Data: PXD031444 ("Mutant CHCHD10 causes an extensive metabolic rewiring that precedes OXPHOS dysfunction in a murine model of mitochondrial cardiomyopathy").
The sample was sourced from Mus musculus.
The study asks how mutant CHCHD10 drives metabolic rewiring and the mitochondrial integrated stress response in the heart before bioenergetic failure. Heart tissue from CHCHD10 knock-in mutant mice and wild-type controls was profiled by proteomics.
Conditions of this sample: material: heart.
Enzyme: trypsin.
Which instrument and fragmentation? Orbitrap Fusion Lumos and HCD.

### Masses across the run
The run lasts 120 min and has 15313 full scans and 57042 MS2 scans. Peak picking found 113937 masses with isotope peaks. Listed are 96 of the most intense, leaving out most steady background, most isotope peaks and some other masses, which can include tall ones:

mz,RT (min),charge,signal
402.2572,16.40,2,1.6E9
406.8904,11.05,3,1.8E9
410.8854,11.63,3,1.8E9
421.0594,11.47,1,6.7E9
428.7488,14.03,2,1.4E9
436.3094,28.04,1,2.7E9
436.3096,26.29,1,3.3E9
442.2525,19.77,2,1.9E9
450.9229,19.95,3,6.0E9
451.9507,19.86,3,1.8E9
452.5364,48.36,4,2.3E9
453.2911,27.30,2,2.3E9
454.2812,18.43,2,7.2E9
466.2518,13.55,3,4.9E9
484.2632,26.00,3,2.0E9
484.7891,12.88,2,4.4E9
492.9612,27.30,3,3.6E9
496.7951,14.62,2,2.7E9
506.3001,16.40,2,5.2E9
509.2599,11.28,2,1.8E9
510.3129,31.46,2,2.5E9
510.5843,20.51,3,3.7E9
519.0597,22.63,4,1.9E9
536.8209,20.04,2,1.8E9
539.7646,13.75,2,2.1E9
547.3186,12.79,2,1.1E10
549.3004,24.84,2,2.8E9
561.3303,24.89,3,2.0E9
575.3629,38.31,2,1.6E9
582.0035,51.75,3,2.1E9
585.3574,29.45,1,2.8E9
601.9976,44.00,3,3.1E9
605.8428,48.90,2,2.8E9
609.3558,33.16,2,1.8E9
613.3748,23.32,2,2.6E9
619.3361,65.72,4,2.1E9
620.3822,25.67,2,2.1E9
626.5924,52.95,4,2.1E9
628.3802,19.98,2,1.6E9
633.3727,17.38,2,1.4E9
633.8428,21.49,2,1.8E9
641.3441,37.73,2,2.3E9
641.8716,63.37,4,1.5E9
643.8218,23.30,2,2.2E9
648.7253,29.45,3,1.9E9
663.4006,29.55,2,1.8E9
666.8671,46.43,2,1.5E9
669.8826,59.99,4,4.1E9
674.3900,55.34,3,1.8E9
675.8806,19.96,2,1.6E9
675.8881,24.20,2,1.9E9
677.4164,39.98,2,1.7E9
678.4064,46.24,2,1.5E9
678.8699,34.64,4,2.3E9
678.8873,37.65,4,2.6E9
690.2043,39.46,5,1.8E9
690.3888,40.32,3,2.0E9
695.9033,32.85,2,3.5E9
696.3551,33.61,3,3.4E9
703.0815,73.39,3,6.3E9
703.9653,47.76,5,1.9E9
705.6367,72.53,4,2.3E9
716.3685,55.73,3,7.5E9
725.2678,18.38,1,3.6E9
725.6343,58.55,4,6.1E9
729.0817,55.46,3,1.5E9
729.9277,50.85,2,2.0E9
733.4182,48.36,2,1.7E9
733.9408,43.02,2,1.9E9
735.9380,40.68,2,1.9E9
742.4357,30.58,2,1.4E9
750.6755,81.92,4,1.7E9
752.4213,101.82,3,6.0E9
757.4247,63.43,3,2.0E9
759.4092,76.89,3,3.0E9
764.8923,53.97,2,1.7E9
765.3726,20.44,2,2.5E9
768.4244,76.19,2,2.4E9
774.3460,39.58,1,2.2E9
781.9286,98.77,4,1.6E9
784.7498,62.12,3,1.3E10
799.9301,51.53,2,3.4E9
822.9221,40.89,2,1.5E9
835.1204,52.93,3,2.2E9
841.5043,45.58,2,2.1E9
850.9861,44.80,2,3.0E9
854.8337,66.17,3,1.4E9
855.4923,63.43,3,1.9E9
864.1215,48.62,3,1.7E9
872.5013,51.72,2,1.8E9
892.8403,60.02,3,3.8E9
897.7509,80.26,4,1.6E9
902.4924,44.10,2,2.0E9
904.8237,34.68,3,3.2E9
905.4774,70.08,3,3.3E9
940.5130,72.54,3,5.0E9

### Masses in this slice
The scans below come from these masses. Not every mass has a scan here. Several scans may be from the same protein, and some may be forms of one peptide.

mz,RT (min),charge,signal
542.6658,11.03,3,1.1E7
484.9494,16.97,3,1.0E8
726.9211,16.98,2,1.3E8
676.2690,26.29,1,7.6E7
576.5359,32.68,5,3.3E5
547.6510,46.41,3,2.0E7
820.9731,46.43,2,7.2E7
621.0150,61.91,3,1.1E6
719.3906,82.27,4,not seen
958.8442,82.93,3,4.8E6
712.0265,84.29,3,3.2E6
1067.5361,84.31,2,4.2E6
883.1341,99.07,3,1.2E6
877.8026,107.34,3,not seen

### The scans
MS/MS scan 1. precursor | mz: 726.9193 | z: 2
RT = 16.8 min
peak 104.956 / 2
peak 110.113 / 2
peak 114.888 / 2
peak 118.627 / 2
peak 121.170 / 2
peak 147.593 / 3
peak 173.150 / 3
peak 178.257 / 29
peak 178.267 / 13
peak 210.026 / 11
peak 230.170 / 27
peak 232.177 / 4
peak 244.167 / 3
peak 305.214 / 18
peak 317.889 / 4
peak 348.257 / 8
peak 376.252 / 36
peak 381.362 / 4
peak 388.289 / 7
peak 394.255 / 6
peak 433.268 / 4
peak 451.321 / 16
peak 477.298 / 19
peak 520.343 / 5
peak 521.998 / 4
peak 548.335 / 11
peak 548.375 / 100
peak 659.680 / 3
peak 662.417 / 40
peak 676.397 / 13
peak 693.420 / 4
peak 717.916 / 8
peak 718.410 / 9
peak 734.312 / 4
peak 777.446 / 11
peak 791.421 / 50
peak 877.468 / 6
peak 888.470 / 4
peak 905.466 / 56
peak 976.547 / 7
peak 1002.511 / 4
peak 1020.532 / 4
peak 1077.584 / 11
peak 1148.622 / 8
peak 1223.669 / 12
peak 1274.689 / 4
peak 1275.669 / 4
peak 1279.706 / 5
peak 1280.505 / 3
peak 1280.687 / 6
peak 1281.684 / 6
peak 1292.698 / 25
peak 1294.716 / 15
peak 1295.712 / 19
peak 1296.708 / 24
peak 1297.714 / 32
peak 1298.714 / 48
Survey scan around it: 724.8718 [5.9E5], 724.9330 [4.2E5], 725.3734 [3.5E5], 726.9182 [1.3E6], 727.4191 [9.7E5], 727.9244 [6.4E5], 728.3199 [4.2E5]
Annotated peaks:
451.321 → y1 +K[TMTpro]
548.375 → y2 +P
662.417 → y3 +N
777.446 → y4 +D
976.547 → y6 +AQ
1077.584 → y7 +T
376.252 → b1 +[TMTpro]-A
477.298 → b2 +T
548.335 → b3 +A
676.397 → b4 +Q
791.421 → b5 +D
905.466 → b6 +N
1002.511 → b7 +P
888.470 → y5-NH3
348.257 → a1
520.343 → a3
877.468 → a6
717.916 → parent-H2O(2+)
718.410 → parent-NH3(2+)
305.214 → tag ion
Match: [TMTpro]-ATAQDNPK[TMTpro]
Estimated confidence: 0.99
Next best: n/a

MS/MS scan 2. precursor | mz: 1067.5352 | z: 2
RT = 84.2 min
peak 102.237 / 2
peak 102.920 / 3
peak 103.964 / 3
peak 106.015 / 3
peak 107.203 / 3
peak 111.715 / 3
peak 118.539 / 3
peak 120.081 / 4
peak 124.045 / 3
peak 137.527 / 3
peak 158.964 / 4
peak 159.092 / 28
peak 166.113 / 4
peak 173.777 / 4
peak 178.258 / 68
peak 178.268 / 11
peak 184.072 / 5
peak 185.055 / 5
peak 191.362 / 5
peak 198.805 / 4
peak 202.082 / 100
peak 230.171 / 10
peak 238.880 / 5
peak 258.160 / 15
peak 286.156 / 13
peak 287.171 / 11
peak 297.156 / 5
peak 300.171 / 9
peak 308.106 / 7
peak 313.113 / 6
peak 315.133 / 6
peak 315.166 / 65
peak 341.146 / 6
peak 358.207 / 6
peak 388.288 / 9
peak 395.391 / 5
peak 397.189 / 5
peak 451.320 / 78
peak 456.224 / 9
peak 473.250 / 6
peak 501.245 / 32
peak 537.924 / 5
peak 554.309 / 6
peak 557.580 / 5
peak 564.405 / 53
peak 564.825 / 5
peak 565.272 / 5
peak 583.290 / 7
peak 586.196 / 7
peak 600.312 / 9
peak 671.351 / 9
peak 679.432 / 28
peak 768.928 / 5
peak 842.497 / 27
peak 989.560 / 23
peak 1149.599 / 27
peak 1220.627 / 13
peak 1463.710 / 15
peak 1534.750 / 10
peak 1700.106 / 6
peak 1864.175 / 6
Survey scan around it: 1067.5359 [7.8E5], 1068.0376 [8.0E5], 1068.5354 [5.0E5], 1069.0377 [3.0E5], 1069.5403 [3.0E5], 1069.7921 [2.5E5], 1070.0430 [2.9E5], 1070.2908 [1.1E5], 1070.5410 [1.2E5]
Annotated peaks:
451.320 → y1 +K[TMTpro]
564.405 → y2 +I
679.432 → y3 +D
842.497 → y4 +Y
989.560 → y5 +F
1149.599 → y6 +C[Carbamidomethyl]
1220.627 → y7 +A
1463.710 → y10 +GDA
1534.750 → y11 +A
202.082 → b2 +SN
315.166 → b3 +I
501.245 → b4 +W
600.312 → b5 +V
671.351 → b6 +A
184.072 → b2-H2O
185.055 → b2-NH3
297.156 → b3-H2O
583.290 → b5-NH3
287.171 → a3
473.250 → a4
258.160 → WV-CO internal
286.156 → WV internal
300.171 → IW internal
308.106 → C[Carbamidomethyl]F internal
586.196 → C[Carbamidomethyl]FYD internal
120.081 → imm(F)
159.092 → imm(W)
Match: SNIWVAGDAAC[Carbamidomethyl]FYDIK[TMTpro]
Estimated confidence: 0.99
Next best: n/a

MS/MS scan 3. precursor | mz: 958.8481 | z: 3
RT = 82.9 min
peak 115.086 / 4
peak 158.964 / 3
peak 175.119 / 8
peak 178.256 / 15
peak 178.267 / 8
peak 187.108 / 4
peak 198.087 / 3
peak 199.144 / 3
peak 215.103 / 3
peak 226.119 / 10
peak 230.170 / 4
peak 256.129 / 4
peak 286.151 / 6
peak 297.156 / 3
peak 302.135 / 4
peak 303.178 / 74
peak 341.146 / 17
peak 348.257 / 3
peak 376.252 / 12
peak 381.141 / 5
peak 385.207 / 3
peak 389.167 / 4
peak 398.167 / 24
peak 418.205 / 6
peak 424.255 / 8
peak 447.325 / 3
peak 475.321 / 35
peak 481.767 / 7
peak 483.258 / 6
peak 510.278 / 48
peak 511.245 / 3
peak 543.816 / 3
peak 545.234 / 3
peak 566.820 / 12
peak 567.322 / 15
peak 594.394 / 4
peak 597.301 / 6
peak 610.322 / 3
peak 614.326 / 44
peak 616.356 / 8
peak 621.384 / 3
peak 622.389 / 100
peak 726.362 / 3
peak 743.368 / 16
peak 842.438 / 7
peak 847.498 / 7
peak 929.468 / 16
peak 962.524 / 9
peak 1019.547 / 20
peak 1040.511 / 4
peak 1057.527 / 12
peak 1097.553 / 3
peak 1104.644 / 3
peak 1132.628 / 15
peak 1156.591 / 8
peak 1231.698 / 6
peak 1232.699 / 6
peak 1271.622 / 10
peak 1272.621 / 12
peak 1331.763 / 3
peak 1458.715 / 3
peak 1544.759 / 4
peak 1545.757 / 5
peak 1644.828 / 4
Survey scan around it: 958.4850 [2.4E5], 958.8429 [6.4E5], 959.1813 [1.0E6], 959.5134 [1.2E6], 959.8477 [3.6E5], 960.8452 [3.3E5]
Annotated peaks:
175.119 → y1 +R
303.178 → y2 +Q
418.205 → y3 +D
614.326 → y5 +PV
743.368 → y6 +E
842.438 → y7 +V
929.468 → y8 +S
1057.527 → y9 +Q
1156.591 → y10 +V
1271.622 → y11 +D
1544.759 → y14 +SSV
376.252 → b1 +[TMTpro]-A
475.321 → b2 +V
622.389 → b3 +F
847.498 → b5 +PQ
962.524 → b6 +N[Deamidated]
1019.547 → b7 +G
1132.628 → b8 +L
1231.698 → b9 +V
286.151 → y2-NH3
597.301 → y5-NH3
348.257 → a1
447.325 → a2
594.394 → a3
1104.644 → a8
187.108 → VS internal
199.144 → VV internal
215.103 → VD internal
226.119 → PQ internal
302.135 → SVD internal
341.146 → PQN[Deamidated] internal
385.207 → N[Deamidated]GLV internal
389.167 → SSVD internal
398.167 → PQN[Deamidated]G internal
610.322 → PQN[Deamidated]GLV internal
1232.699 → b9 iso1
1272.621 → y11 iso1
1545.757 → y14 iso1
Match: [TMTpro]-AVFPQN[Deamidated]GLVVSSVDVQSVEPVDQR
Estimated confidence: 0.99
Next best: n/a

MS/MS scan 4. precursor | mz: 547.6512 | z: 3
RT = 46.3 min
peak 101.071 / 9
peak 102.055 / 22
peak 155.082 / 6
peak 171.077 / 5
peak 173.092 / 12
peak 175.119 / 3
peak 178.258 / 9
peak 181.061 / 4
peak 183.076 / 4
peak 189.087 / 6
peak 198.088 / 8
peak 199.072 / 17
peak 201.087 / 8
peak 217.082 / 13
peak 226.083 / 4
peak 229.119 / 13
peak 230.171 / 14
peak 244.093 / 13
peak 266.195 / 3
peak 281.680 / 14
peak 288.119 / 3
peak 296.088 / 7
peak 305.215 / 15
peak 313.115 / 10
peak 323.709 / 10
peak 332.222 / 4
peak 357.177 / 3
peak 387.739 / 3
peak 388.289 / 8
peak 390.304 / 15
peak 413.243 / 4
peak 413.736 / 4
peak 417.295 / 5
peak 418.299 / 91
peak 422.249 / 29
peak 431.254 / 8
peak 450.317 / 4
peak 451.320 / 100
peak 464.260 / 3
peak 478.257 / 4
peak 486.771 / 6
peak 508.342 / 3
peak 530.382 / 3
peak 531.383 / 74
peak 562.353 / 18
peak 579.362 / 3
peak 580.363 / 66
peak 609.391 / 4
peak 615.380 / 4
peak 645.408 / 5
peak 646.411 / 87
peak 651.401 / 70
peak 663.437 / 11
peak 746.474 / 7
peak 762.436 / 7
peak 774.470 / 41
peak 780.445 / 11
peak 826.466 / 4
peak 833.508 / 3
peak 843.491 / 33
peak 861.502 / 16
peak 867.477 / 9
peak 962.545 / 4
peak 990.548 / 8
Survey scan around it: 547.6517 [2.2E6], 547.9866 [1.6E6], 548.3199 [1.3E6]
Annotated peaks:
451.320 → y1 +K[TMTpro]
580.363 → y2 +E
651.401 → y3 +A
780.445 → y4 +E
867.477 → y5 +S
418.299 → b1 +[TMTpro]-I
531.383 → b2 +L
646.411 → b3 +D
774.470 → b4 +Q
861.502 → b5 +S
990.548 → b6 +E
562.353 → y2-H2O
281.680 → y2-H2O(2+)
762.436 → y4-H2O
843.491 → b5-H2O
390.304 → a1
746.474 → a4
833.508 → a5
962.545 → a6
173.092 → EA-CO internal
183.076 → EA-H2O internal
189.087 → SE-CO internal
199.072 → SE-H2O internal
201.087 → EA internal
217.082 → SE internal
229.119 → LD internal
244.093 → DQ internal
288.119 → SEA internal
357.177 → LDQ internal
101.071 → imm(Q)
102.055 → imm(E)
305.215 → tag ion
Match: [TMTpro]-ILDQSEAEK[TMTpro]
Estimated confidence: 0.99
Next best: n/a

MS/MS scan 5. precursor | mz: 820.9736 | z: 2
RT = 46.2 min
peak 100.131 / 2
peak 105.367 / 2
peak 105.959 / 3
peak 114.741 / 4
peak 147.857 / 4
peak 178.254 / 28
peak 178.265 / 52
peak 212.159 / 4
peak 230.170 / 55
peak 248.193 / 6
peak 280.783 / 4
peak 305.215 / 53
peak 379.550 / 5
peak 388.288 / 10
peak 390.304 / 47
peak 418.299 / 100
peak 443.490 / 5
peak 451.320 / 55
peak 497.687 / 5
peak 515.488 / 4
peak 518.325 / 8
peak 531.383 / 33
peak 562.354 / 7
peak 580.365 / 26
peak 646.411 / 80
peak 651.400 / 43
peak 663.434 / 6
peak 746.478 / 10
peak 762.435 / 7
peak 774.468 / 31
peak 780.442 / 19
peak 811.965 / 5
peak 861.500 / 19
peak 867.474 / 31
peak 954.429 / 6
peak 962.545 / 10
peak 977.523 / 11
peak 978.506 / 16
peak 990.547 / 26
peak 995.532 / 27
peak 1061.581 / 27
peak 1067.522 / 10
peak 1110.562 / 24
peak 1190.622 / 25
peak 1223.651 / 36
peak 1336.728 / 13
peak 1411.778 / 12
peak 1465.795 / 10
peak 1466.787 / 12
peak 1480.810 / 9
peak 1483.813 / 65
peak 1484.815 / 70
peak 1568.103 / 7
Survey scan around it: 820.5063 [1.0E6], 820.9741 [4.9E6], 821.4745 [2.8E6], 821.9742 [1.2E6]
Same neutral mass as scan 4, in a different charge state and at about the same time. The peaks in common include that scan's b4, b5, b6, y1, y2, y3, y4 and y5.
Annotated peaks:
451.320 → y1 +K[TMTpro]
580.365 → y2 +E
651.400 → y3 +A
780.442 → y4 +E
867.474 → y5 +S
995.532 → y6 +Q
1110.562 → y7 +D
1223.651 → y8 +L
418.299 → b1 +[TMTpro]-I
531.383 → b2 +L
646.411 → b3 +D
774.468 → b4 +Q
861.500 → b5 +S
990.547 → b6 +E
1061.581 → b7 +A
1190.622 → b8 +E
562.354 → y2-H2O
762.435 → y4-H2O
977.523 → y6-H2O
978.506 → y6-NH3
390.304 → a1
746.478 → a4
962.545 → a6
811.965 → parent-H2O(2+)
305.215 → tag ion
Match: [TMTpro]-ILDQSEAEK[TMTpro]
Estimated confidence: 0.99
Next best: n/a

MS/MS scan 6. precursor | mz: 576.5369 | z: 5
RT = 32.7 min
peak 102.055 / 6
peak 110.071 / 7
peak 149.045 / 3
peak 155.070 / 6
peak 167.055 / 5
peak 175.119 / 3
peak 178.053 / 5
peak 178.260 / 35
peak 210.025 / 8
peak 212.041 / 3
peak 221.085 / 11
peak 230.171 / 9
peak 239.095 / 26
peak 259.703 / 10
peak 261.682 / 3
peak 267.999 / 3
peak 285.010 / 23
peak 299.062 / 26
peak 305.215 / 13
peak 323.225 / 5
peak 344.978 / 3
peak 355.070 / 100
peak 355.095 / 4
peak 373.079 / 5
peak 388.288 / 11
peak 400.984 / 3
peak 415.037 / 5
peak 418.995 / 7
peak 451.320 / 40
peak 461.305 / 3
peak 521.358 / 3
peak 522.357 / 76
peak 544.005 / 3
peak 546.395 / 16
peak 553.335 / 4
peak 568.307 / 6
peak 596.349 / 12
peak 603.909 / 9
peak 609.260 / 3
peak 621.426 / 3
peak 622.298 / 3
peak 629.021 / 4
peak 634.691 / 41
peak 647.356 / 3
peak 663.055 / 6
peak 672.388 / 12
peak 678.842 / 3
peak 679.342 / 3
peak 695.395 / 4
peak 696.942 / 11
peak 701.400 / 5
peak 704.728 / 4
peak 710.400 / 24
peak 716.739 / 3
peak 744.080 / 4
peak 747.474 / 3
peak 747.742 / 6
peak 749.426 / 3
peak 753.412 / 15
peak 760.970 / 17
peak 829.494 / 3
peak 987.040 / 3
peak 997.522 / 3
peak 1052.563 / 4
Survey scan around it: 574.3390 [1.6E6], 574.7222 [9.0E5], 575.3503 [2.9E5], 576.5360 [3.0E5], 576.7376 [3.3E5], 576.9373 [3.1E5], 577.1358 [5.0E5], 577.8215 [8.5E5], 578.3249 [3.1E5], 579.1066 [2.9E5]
Annotated peaks:
451.320 → y1 +K[TMTpro]
522.357 → y2 +A
261.682 → y2(2+)
621.426 → y3 +V
546.395 → b2 +K[TMTpro]I
603.909 → b5(2+) +IK[TMTpro]D
696.942 → b7(2+) +GE
760.970 → b8(2+) +Q
829.494 → b9(2+) +H
553.335 → b9(3+)
596.349 → b10(3+) +E
634.691 → b11(3+) +D
672.388 → b12(3+) +L
710.400 → b13(3+) +N
753.412 → b14(3+) +E
102.055 → imm(E)
110.071 → imm(H)
305.215 → tag ion
Match: K[TMTpro]IIK[TMTpro]DGEQHEDLNEVAK[TMTpro]
Estimated confidence: 0.70
Next best: [TMTpro]-KIIK[TMTpro]DGEQHEDLNEVAK[TMTpro] (0.25)

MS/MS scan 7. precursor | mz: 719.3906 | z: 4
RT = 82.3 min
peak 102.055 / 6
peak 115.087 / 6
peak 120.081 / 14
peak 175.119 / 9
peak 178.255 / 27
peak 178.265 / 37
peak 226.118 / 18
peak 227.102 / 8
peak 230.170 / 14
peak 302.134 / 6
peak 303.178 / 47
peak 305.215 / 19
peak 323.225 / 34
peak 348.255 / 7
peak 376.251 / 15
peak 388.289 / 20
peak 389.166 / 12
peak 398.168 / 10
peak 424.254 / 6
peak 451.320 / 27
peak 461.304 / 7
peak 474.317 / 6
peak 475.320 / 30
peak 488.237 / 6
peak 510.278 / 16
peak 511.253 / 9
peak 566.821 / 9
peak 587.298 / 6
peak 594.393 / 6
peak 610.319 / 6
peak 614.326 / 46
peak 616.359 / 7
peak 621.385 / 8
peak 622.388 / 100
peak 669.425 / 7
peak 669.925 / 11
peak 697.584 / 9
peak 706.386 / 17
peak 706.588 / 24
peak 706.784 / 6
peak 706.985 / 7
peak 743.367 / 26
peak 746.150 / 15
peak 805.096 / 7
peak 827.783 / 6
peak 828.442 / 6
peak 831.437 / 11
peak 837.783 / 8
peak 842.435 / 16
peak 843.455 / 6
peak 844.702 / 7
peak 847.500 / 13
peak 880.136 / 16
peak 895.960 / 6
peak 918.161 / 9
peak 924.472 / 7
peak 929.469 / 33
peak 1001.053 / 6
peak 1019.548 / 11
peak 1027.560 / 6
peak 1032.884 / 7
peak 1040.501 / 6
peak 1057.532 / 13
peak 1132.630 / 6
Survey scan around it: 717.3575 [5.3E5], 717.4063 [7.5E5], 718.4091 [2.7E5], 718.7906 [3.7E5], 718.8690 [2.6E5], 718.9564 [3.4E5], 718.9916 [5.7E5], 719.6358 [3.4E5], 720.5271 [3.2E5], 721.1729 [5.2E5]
The same neutral mass as scan 3, at another charge. Shared peaks include scan 3's b8, y1, y2, y5, y6, y7, y8 and y9.
Annotated peaks:
175.119 → y1 +R
303.178 → y2 +Q
614.326 → y5 +PVD
743.367 → y6 +E
842.435 → y7 +V
929.469 → y8 +S
1057.532 → y9 +Q
376.251 → b1 +[TMTpro]-A
475.320 → b2 +V
622.388 → b3 +F
847.500 → b5 +PQ
1019.548 → b7 +N[Deamidated]G
1132.630 → b8 +L
1040.501 → y9-NH3
348.255 → a1
594.393 → a3
226.118 → PQ internal
227.102 → EP internal
302.134 → SVD internal
389.166 → SSVD internal
398.168 → PQN[Deamidated]G internal
511.253 → PQN[Deamidated]GL internal
610.319 → PQN[Deamidated]GLV internal
102.055 → imm(E)
120.081 → imm(F)
305.215 → tag ion
Match: [TMTpro]-AVFPQN[Deamidated]GLVVSSVDVQSVEPVDQR
Estimated confidence: 0.90
Next best: n/a

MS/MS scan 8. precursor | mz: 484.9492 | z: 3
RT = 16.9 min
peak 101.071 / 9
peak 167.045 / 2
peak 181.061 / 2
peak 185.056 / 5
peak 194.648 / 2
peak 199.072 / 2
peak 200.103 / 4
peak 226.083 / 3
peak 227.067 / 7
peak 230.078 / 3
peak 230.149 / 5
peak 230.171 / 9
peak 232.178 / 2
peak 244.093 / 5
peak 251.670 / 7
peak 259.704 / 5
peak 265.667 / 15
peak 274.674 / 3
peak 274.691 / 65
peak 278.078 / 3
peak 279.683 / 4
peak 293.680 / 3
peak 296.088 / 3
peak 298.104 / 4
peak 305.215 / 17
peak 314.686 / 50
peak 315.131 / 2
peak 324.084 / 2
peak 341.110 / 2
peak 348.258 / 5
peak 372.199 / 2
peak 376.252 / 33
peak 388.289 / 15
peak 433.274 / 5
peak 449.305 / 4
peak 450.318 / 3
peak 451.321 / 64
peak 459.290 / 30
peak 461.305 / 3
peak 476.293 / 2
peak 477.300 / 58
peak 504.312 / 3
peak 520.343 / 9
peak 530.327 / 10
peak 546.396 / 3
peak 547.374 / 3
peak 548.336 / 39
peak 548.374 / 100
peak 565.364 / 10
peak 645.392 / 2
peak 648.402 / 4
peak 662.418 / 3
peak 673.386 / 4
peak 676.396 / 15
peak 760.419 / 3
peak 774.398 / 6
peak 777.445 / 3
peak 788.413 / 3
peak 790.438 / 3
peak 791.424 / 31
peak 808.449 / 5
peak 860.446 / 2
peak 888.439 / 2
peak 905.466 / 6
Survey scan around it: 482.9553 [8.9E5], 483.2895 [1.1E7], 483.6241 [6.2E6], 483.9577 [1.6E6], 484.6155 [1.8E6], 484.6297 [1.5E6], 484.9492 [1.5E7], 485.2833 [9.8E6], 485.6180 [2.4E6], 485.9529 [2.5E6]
Same neutral mass as scan 1, in a different charge state and at about the same time. The peaks in common include that scan's b3, b4, b5, b6, y1, y2, y3 and y4.
Annotated peaks:
451.321 → y1 +K[TMTpro]
548.374 → y2 +P
274.691 → y2(2+)
662.418 → y3 +N
777.445 → y4 +D
376.252 → b1 +[TMTpro]-A
477.300 → b2 +T
548.336 → b3 +A
676.396 → b4 +Q
791.424 → b5 +D
905.466 → b6 +N
645.392 → y3-NH3
760.419 → y4-NH3
459.290 → b2-H2O
530.327 → b3-H2O
774.398 → b5-NH3
888.439 → b6-NH3
348.258 → a1
449.305 → a2
520.343 → a3
648.402 → a4
200.103 → AQ internal
230.078 → DN internal
244.093 → QD internal
315.131 → AQD internal
101.071 → imm(Q)
305.215 → tag ion
Match: [TMTpro]-ATAQDNPK[TMTpro]
Estimated confidence: 0.99
Next best: n/a

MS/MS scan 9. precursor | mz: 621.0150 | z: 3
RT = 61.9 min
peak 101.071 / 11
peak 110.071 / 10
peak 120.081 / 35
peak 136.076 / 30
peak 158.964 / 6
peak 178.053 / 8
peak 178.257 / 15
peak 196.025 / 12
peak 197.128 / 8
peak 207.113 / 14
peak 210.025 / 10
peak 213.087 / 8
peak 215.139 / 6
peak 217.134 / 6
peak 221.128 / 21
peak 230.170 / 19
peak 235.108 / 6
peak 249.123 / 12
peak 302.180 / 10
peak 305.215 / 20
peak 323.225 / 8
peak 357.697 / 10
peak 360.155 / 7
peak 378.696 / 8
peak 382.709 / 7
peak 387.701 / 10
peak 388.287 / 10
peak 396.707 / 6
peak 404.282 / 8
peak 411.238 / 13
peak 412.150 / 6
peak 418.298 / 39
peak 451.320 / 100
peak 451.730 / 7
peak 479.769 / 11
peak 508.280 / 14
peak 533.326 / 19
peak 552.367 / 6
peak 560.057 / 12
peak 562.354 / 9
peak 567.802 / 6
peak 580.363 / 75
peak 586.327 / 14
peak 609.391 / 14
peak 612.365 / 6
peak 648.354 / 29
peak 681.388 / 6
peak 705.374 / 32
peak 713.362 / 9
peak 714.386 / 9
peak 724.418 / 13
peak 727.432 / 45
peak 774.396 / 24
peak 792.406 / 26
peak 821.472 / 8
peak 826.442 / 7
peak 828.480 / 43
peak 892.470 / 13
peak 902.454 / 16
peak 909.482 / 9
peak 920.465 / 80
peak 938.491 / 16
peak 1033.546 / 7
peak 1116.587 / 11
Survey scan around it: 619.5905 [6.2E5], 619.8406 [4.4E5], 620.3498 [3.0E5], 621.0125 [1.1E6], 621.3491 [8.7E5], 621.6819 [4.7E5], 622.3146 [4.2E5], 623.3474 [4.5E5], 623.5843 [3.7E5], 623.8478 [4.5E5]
Annotated peaks:
451.320 → y1 +K[TMTpro]
580.363 → y2 +E
727.432 → y3 +F
828.480 → y4 +T
418.298 → b1 +[TMTpro]-L
533.326 → b2 +N[Deamidated]
648.354 → b3 +D
705.374 → b4 +G
792.406 → b5 +S
920.465 → b6 +Q
1033.546 → b7 +I
562.354 → y2-H2O
713.362 → y10-H2O(2+)
774.396 → b5-H2O
902.454 → b6-H2O
1116.587 → b8-H2O
892.470 → a6
197.128 → IT-H2O internal
215.139 → IT internal
221.128 → TF-CO internal
249.123 → TF internal
101.071 → imm(Q)
120.081 → imm(F)
305.215 → tag ion
Match: [TMTpro]-LN[Deamidated]DGSQITFEK[TMTpro]
Estimated confidence: 0.99
Next best: n/a

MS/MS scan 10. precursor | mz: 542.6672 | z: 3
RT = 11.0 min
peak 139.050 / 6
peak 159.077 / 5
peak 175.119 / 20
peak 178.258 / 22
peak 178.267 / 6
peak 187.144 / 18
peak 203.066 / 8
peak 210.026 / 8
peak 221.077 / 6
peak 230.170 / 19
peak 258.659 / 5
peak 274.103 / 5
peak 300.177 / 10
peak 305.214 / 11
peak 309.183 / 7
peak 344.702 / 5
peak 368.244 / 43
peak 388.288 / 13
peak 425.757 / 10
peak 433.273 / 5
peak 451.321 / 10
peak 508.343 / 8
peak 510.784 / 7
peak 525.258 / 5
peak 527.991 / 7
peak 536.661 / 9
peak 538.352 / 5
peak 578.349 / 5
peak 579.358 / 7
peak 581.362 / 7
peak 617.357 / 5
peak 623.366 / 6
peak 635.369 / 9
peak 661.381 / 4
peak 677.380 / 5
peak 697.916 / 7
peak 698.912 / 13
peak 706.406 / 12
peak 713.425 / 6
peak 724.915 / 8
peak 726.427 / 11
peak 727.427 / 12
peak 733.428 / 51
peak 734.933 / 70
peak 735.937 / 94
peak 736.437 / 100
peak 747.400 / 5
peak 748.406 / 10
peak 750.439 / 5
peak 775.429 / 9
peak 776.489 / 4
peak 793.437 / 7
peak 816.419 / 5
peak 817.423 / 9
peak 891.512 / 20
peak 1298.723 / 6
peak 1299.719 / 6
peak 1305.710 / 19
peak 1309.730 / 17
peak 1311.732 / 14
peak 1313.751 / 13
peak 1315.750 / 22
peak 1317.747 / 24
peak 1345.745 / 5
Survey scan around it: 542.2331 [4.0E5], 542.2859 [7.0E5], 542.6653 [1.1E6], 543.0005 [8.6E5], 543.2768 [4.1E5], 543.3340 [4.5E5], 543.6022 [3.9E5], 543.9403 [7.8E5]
Annotated peaks: -
Match: no reliable match

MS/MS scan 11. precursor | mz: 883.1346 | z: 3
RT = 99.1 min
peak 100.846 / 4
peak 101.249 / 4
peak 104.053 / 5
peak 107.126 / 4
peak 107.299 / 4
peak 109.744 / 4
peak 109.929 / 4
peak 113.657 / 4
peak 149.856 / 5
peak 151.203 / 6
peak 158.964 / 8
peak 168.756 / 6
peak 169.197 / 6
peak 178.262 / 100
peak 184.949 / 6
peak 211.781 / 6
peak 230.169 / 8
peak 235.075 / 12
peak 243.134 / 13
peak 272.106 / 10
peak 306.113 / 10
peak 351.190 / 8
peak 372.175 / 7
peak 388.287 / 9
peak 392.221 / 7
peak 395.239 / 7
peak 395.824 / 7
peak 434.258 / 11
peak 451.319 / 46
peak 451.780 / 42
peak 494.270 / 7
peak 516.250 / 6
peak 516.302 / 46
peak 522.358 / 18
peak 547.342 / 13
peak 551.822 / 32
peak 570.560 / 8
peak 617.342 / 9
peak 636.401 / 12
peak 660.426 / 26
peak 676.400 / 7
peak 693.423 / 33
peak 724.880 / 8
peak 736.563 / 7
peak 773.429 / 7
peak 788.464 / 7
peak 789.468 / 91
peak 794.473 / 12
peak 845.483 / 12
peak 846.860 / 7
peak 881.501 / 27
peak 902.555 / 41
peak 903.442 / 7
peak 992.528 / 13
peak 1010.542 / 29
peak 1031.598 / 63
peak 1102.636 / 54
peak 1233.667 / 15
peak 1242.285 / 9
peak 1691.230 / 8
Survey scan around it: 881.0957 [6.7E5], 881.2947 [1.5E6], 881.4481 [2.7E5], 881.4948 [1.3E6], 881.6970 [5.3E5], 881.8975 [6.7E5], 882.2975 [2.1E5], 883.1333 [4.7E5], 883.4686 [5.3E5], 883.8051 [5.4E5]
Annotated peaks:
451.319 → y1 +K[TMTpro]
522.358 → y2 +A
636.401 → y3 +N
693.423 → y4 +G
794.473 → y5 +T
881.501 → y6 +S
1010.542 → y7 +E
434.258 → b1 +[TMTpro]-E
547.342 → b2 +L
660.426 → b3 +L
789.468 → b4 +E
902.555 → b5 +L
1031.598 → b6 +E
1102.636 → b7 +A
1233.667 → b8 +M
676.400 → y4-NH3
992.528 → y7-H2O
235.075 → SM[Oxidation] internal
243.134 → LE internal
306.113 → SM[Oxidation]A internal
372.175 → ELE internal
104.053 → imm(M)
Match: [TMTpro]-ELLELEAMSM[Oxidation]AVESTGNAK[TMTpro]
Estimated confidence: 0.98
Next best: n/a

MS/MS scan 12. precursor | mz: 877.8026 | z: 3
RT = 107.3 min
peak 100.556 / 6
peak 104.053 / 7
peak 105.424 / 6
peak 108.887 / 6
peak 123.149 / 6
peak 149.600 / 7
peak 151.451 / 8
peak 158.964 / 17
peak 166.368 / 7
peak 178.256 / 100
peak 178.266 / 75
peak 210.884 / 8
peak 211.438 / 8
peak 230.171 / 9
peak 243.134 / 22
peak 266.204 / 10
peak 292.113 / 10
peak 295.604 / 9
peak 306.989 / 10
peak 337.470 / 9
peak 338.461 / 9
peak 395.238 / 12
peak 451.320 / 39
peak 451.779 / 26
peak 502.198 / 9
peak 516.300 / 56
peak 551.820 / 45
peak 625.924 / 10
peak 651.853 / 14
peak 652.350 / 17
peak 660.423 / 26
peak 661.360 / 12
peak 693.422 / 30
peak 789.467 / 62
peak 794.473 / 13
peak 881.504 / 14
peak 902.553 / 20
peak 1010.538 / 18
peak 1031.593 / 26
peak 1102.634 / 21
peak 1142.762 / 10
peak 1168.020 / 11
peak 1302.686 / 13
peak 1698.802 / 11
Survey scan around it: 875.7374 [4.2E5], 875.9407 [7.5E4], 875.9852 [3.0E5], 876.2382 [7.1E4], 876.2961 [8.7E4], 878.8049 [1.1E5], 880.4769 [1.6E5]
Compared with scan 11, the neutral mass is about 16.00 Da lighter. Recurring here: that scan's b5, b6, b7, y1, y4, y5, y6 and y7.
Annotated peaks:
451.320 → y1 +K[TMTpro]
693.422 → y4 +GNA
794.473 → y5 +T
881.504 → y6 +S
1010.538 → y7 +E
660.423 → b3 +[TMTpro]-ELL
789.467 → b4 +E
902.553 → b5 +L
1031.593 → b6 +E
1102.634 → b7 +A
1302.686 → b9-H2O
104.053 → imm(M)
Match: [TMTpro]-ELLELEAMSMAVESTGNAK[TMTpro]
Estimated confidence: 0.99
Next best: n/a

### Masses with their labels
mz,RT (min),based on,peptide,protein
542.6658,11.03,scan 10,not assigned,-
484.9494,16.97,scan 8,[TMTpro]-ATAQDNPK[TMTpro],Aifm1
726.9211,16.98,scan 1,[TMTpro]-ATAQDNPK[TMTpro],Aifm1
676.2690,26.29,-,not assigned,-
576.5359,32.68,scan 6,K[TMTpro]IIK[TMTpro]DGEQHEDLNEVAK[TMTpro] (site uncertain),Aifm1
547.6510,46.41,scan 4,[TMTpro]-ILDQSEAEK[TMTpro],Mvp
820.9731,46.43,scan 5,[TMTpro]-ILDQSEAEK[TMTpro],Mvp
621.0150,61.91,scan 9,[TMTpro]-LN[Deamidated]DGSQITFEK[TMTpro],Aifm1
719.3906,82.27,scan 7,[TMTpro]-AVFPQN[Deamidated]GLVVSSVDVQSVEPVDQR,Mvp
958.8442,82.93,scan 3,[TMTpro]-AVFPQN[Deamidated]GLVVSSVDVQSVEPVDQR,Mvp
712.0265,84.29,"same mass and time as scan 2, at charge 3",SNIWVAGDAAC[Carbamidomethyl]FYDIK[TMTpro],Aifm1
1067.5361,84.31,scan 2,SNIWVAGDAAC[Carbamidomethyl]FYDIK[TMTpro],Aifm1
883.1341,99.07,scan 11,[TMTpro]-ELLELEAMSM[Oxidation]AVESTGNAK[TMTpro],Mvp
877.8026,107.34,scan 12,[TMTpro]-ELLELEAMSMAVESTGNAK[TMTpro],Mvp

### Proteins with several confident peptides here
- Scans 1, 2, 6, 8 and 9: 4 peptides of Apoptosis-inducing factor 1, mitochondrial (Aifm1, Q9Z0X1). These scans cover residues 244-254, 430-445, 510-517 and 589-605 of its 612 residues.
- Scans 3, 4, 5, 7, 11 and 12: 3 peptides of Major vault protein (Mvp, Q9EQK5). These scans cover residues 626-649, 693-701 and 705-723 of its 861 residues.